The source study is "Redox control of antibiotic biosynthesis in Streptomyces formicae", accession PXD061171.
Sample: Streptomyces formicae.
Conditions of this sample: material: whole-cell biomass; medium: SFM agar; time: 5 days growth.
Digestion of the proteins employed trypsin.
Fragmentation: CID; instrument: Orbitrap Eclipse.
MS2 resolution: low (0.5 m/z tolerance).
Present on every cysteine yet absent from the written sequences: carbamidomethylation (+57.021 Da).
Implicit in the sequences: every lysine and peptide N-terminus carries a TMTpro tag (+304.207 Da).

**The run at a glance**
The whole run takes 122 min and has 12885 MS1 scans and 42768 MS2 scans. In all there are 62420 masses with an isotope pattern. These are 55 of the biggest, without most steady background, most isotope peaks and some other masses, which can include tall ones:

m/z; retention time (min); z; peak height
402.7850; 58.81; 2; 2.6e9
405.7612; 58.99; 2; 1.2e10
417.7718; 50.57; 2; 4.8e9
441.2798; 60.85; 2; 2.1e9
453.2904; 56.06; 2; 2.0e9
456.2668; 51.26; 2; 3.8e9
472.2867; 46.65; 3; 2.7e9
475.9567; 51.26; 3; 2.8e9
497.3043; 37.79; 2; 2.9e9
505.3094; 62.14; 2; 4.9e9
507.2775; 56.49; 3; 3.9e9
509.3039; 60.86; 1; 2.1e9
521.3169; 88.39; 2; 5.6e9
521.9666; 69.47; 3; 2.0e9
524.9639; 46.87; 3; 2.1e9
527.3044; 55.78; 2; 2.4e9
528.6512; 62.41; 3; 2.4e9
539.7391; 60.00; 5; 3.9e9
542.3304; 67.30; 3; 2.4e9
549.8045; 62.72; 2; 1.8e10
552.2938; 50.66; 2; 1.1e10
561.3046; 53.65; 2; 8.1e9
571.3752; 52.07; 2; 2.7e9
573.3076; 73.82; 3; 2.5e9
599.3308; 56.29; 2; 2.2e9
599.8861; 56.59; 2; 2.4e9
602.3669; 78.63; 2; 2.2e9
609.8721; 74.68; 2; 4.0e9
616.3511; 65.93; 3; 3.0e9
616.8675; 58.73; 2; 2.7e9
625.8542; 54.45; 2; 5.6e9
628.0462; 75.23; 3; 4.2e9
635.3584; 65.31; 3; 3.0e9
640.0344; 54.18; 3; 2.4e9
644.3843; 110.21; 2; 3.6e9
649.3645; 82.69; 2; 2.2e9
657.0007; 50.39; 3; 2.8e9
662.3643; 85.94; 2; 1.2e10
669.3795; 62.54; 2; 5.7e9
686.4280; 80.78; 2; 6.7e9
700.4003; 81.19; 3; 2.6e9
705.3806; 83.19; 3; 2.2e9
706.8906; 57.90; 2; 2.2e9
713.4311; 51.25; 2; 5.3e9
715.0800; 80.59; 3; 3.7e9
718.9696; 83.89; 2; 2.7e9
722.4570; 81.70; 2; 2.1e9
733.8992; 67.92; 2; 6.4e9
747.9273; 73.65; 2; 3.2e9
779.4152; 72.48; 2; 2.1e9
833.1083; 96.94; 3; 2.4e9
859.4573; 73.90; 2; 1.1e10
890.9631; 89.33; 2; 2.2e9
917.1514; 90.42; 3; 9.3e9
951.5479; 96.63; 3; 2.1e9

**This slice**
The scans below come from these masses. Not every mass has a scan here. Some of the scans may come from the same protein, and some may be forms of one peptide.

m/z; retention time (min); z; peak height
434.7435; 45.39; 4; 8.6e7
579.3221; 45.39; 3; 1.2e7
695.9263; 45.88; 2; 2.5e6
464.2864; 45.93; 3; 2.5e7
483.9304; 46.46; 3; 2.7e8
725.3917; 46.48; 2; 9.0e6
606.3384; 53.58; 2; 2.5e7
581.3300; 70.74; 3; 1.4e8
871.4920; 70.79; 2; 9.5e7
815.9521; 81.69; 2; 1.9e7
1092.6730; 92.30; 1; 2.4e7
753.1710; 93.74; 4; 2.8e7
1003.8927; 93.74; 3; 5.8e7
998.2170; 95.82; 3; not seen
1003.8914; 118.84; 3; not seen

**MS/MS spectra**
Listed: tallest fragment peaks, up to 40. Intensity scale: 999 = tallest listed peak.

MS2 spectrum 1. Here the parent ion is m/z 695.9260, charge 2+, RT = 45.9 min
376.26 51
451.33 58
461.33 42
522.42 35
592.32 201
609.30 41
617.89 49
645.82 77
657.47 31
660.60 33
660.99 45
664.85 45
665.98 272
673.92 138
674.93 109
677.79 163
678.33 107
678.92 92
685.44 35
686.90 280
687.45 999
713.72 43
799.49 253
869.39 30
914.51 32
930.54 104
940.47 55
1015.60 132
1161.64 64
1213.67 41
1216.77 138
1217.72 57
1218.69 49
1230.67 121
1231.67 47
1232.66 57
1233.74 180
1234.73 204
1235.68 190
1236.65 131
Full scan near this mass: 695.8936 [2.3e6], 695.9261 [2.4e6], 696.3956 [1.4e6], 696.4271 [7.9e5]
Ions assigned:
- y_3 +SNR, 376.26
- y_9, 930.54
- b_1 +R, 461.33
- b_7, 1015.60
- b_9 +SN, 1216.77
- p-18^2+, 686.90
- b_9 isotope, 1217.72
Candidates, best first:
- RALVVTASNR: 90%

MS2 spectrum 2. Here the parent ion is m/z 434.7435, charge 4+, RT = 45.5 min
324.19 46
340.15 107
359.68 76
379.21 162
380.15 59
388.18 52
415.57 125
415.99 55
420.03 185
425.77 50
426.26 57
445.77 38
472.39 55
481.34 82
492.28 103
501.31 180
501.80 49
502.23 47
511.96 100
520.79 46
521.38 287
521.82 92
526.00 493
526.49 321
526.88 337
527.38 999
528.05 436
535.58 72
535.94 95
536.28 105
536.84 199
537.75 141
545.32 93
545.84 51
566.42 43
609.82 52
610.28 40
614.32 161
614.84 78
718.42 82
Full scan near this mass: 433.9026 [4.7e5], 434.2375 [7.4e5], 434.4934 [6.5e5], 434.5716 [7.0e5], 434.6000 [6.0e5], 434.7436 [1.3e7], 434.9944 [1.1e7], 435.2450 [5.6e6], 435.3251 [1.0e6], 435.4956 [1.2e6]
Ions assigned:
- y_3 +GFR, 379.21
- y_4 +L, 492.28
- y_6 +PE, 718.42
- y_6^2+, 359.68
- y_8^2+ +SR, 481.34
- y_9^2+ +Q, 545.32
- y_10^2+ +E, 609.82
- b_3^2+ +GRE, 324.19
- y_3 isotope, 380.15
Candidates, best first:
- GREQSRPELGFR: 90%

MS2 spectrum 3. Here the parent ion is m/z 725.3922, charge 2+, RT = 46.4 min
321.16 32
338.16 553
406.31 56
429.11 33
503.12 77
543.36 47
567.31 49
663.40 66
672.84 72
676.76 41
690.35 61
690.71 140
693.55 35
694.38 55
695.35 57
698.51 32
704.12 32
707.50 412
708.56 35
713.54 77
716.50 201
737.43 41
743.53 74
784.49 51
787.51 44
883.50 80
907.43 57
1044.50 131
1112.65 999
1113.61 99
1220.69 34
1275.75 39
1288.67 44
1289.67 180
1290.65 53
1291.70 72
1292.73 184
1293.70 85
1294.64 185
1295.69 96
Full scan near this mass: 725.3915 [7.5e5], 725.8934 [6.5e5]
Ions assigned:
- y_2 +YR, 338.16
- y_5 +GGD, 567.31
- y_7 +AV, 737.43
- y_9 +GI, 907.43
- y_10 +H, 1044.50
- b_1 +T, 406.31
- b_2 +H, 543.36
- b_4 +GI, 713.54
- b_5 +A, 784.49
- b_6 +V, 883.50
- b_9 +GGD, 1112.65
- b_10 +Y, 1275.75
- y_2-17, 321.16
- b_4-18, 695.35
- p-18^2+, 716.50
- b_9 isotope, 1113.61
Candidates, best first:
- THGIAVGGDYR: 99%

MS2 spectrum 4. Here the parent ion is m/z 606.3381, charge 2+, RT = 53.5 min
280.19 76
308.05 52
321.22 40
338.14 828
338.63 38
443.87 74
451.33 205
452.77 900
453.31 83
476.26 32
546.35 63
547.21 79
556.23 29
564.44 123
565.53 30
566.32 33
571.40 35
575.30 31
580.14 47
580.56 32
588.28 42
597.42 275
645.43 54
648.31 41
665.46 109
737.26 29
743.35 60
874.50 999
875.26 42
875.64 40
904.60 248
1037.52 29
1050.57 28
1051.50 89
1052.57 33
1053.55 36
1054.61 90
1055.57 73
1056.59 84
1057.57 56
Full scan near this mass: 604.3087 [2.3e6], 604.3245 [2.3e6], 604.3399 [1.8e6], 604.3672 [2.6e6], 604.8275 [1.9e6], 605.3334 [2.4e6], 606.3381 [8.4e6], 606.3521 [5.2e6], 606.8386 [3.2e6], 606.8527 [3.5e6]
Against scan 3, the neutral mass is about 238.11 Da lighter. Recurring here: scan 3's y_2 and y_7. Moved by the same mass: that scan's b_5 to 546.35 (b_3 here), b_6 to 645.43 (b_4 here), b_9 to 874.50 (b_7 here), b_10 to 1037.52 (b_8 here).
Ions assigned:
- y_2 +YR, 338.14
- y_3 +D, 453.31
- y_7, 737.26
- b_3 +GIA, 546.35
- b_4 +V, 645.43
- b_7 +GGD, 874.50
- b_8 +Y, 1037.52
- y_2-17, 321.22
- y_6-18, 648.31
- p-18^2+, 597.42
Candidates, best first:
- GIAVGGDYR: 99%

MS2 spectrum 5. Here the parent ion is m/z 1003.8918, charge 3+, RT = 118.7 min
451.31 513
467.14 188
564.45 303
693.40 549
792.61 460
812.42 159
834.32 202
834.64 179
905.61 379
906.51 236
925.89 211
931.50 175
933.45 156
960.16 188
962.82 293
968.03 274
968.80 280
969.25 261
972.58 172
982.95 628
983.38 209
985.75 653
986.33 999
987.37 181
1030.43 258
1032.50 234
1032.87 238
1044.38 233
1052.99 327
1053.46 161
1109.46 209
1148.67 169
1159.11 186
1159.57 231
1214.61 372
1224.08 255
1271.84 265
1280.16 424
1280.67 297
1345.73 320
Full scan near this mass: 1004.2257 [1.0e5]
Ions assigned:
- y_1 +K, 451.31
- y_2 +L, 564.45
- y_3 +E, 693.40
- y_4 +V, 792.61
- y_5 +I, 905.61
- y_8 +SGV, 1148.67
- b_6, 834.32
- b_7 +V, 933.45
- b_8 +V, 1032.50
- b_11 +SLI, 1345.73
- b_16^2+, 931.50
- b_19^2+ +SGV, 1052.99
- b_20^2+ +I, 1109.46
- b_21^2+ +V, 1159.57
- b_22^2+ +E, 1224.08
- b_23^2+ +L, 1280.16
- b_22-18^2+ or b_10-18, 1214.61
- y_5 isotope, 906.51
Candidates, best first:
- SAENGAVVSLIADDNTSGVIVELK: 90%

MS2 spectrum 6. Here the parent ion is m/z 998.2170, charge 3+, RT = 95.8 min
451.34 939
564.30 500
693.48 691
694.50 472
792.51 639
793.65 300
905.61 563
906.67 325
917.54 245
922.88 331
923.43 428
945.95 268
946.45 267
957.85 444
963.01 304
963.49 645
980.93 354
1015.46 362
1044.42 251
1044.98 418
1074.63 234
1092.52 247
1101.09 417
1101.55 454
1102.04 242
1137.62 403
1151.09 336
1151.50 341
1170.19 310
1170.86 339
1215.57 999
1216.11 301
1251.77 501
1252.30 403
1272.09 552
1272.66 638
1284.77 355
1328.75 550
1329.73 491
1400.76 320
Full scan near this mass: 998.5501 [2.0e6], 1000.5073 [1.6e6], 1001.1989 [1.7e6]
Ions assigned:
- y_1 +K, 451.34
- y_3 +EL, 693.48
- y_4 +V, 792.51
- y_5 +I, 905.61
- y_15^2+, 945.95
- b_8, 1015.46
- b_11 +SLI, 1328.75
- b_16^2+, 923.43
- b_19^2+ +SGV, 1044.98
- b_20^2+ +I, 1101.55
- b_21^2+ +V, 1151.09
- b_23^2+ +EL, 1272.09
- a_9, 1074.63
- a_3 or y_2, 564.30
- b_20-18^2+ or b_20-17^2+, 1092.52
- b_10 or b_22^2+, 1215.57
- y_4 isotope, 793.65
- y_5 isotope, 906.67
- b_11 isotope, 1329.73
Candidates, best first:
- SAEN[-17.0265]GAVVSLIADDNTSGVIVELK: 25%
- SAENGAVVSLIADDN[-17.0265]TSGVIVELK: 10%
The peaks do not settle the modification site.

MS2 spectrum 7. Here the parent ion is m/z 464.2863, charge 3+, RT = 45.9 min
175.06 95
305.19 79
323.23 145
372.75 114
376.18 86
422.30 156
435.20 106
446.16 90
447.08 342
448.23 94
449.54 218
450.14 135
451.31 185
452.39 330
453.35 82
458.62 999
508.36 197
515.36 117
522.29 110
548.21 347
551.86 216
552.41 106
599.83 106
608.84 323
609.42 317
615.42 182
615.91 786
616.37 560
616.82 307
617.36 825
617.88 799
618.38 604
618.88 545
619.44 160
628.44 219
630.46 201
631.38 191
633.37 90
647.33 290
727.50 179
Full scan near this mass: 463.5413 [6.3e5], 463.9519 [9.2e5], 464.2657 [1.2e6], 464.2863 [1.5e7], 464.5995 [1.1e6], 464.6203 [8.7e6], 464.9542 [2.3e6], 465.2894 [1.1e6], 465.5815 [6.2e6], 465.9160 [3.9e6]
Ions assigned:
- y_1 +R, 175.06
- y_3 +SN, 376.18
- y_4 +A, 447.08
- y_5 +T, 548.21
- y_6 +V, 647.33
- b_3^2+ +RAL, 323.23
- b_4^2+ +V, 372.75
- b_5^2+ +V, 422.30
- b_7^2+ +TA, 508.36
- b_8^2+ +S, 551.86
- b_9^2+ +N, 608.84
- b_2-17, 515.36
- b_3-17, 628.44
- b_4-17, 727.50
- b_9-18^2+, 599.83
- a_3, 617.36
- p-18^3+, 458.62
- y_4 isotope, 448.23
Candidates, best first:
- RALVVTASNR: 99%

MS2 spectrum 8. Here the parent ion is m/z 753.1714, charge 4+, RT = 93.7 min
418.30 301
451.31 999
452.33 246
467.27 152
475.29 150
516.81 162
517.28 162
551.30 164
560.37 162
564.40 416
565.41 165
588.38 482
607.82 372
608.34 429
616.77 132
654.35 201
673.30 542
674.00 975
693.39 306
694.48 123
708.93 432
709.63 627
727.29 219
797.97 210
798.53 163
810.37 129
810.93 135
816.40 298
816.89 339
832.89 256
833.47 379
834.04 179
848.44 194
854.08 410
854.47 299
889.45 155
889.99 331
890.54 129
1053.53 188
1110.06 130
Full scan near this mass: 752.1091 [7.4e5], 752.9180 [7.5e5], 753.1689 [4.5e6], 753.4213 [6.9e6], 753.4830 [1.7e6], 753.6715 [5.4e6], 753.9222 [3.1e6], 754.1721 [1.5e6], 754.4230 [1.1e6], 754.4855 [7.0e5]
Same neutral mass as scan 5, in a different charge state, but 25 min earlier. The peaks in common include that scan's y_1, y_2 and y_3.
Ions assigned:
- y_1 +K, 451.31
- y_2 +L, 564.40
- y_3 +E, 693.39
- y_13^2+, 832.89
- y_14^2+ +I, 889.99
- b_12^2+, 708.93
- b_19^2+, 1053.53
- b_20^2+ +I, 1110.06
- b_6-18, 816.40
- y_1 isotope, 452.33
- y_2 isotope, 565.41
- y_3 isotope, 694.48
Candidates, best first:
- SAENGAVVSLIADDNTSGVIVELK: 90%

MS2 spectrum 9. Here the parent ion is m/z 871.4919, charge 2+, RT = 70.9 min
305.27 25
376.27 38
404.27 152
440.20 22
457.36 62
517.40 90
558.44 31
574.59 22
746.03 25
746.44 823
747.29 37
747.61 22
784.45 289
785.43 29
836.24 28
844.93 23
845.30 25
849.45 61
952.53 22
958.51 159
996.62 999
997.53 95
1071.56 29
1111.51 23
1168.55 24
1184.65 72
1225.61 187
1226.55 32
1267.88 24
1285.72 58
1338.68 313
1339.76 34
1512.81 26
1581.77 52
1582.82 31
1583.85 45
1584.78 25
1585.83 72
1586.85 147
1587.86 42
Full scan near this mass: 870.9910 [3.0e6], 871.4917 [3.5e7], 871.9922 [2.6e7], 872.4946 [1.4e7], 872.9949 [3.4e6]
Ions assigned:
- y_4, 457.36
- y_5 +T, 558.44
- y_7 +LI, 784.45
- y_9 +PD, 996.62
- y_10 +D, 1111.51
- y_11 +G, 1168.55
- y_12 +G, 1225.61
- y_13 +I, 1338.68
- b_1 +V, 404.27
- b_2 +I, 517.40
- b_5 +GGD, 746.44
- b_7 +PD, 958.51
- b_8 +L, 1071.56
- b_9 +I, 1184.65
- b_10 +T, 1285.72
- y_4-17, 440.20
- a_1, 376.27
- b_5 isotope, 747.29
- y_7 isotope, 785.43
- y_9 isotope, 997.53
- y_12 isotope, 1226.55
- y_13 isotope, 1339.76
Candidates, best first:
- VIGGDPDLITPGQR: 99%

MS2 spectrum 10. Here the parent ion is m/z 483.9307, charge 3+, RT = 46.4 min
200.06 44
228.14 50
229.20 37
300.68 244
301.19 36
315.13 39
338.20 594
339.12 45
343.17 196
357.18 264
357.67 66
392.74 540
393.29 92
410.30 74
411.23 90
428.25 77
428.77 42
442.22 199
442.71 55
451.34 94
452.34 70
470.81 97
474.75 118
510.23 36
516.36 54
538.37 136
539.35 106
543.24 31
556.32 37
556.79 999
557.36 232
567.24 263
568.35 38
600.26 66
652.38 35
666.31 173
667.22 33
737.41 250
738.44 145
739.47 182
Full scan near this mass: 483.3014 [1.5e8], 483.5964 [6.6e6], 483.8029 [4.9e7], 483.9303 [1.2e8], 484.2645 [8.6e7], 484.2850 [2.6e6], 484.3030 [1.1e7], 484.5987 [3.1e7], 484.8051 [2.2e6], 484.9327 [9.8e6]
Same neutral mass as scan 3, at another charge and at about the same time. The peaks in common include scan 3's b_2, y_2, y_5 and y_7.
Ions assigned:
- y_2 +YR, 338.20
- y_4 +GD, 510.23
- y_5 +G, 567.24
- y_6 +V, 666.31
- y_7 +A, 737.41
- b_2 +TH, 543.24
- b_3 +G, 600.26
- b_3^2+, 300.68
- b_4^2+ +I, 357.18
- b_5^2+ +A, 392.74
- b_6^2+ +V, 442.22
- b_7^2+ +G, 470.81
- b_9^2+ +GD, 556.79
- y_5 isotope, 568.35
- y_6 isotope, 667.22
- y_7 isotope, 738.44
Candidates, best first:
- THGIAVGGDYR: 99%

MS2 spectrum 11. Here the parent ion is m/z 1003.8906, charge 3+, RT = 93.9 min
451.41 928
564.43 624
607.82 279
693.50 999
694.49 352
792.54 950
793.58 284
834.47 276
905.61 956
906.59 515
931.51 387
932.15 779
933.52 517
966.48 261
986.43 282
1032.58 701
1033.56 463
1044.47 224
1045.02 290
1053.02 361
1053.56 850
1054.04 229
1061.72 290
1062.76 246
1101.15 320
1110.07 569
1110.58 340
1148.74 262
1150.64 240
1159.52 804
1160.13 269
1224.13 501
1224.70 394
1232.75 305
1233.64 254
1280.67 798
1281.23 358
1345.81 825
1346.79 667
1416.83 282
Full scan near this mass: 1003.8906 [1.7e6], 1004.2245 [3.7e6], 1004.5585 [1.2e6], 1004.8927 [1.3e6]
Same precursor as scan 5, but 25 min earlier. The peaks in common include scan 5's b_21^2+, b_22^2+, y_1, y_2, y_3, y_4, y_5 and y_8.
Ions assigned:
- y_1 +K, 451.41
- y_2 +L, 564.43
- y_3 +E, 693.50
- y_4 +V, 792.54
- y_5 +I, 905.61
- y_7 +GV, 1061.72
- y_8 +S, 1148.74
- b_6, 834.47
- b_7 +V, 933.52
- b_8 +V, 1032.58
- b_10 +SL, 1232.75
- b_11 +I, 1345.81
- b_12 +A, 1416.83
- b_16^2+, 931.51
- b_19^2+ +SGV, 1053.02
- b_20^2+ +I, 1110.07
- b_21^2+ +V, 1159.52
- b_22^2+ +E, 1224.13
- b_23^2+ +L, 1280.67
- b_17-18^2+ or b_17-17^2+, 966.48
- y_3 isotope, 694.49
- y_4 isotope, 793.58
- y_5 isotope, 906.59
- b_8 isotope, 1033.56
- y_7 isotope, 1062.76
- b_10 isotope, 1233.64
- b_11 isotope, 1346.79
Candidates, best first:
- SAENGAVVSLIADDNTSGVIVELK: 99%

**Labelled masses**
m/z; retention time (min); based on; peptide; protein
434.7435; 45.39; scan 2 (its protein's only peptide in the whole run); GREQSRPELGFR; infC (rests on one peptide)
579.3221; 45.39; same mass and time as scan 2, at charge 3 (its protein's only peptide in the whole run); GREQSRPELGFR; infC (rests on one peptide)
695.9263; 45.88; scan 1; RALVVTASNR; Molybdenum cofactor biosynthesis protein MoaB (A0A291QA10)
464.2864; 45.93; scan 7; RALVVTASNR; Molybdenum cofactor biosynthesis protein MoaB (A0A291QA10)
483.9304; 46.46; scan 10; THGIAVGGDYR; Putative oxidoreductase (Putative secreted protein) (A0A291QJV4)
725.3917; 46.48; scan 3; THGIAVGGDYR; Putative oxidoreductase (Putative secreted protein) (A0A291QJV4)
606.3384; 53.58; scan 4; GIAVGGDYR; Putative oxidoreductase (Putative secreted protein) (A0A291QJV4)
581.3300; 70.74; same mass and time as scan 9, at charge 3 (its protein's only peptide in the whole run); VIGGDPDLITPGQR; Putative secreted protein (A0A291QLE7) (rests on one peptide)
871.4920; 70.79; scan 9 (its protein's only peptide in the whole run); VIGGDPDLITPGQR; Putative secreted protein (A0A291QLE7) (rests on one peptide)
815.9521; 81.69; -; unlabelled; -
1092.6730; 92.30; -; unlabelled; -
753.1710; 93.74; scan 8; SAENGAVVSLIADDNTSGVIVELK; tsf
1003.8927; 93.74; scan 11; SAENGAVVSLIADDNTSGVIVELK; tsf
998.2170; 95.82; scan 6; SAEN[-17.0265]GAVVSLIADDNTSGVIVELK (only a guess); tsf, if the peptide is right
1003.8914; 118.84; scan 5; SAENGAVVSLIADDNTSGVIVELK; tsf

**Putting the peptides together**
- Scans 3, 4 and 10: 2 peptides of Putative oxidoreductase (Putative secreted protein) (KY5_7082, A0A291QJV4). These scans cover residues 267-277 of its 372 residues.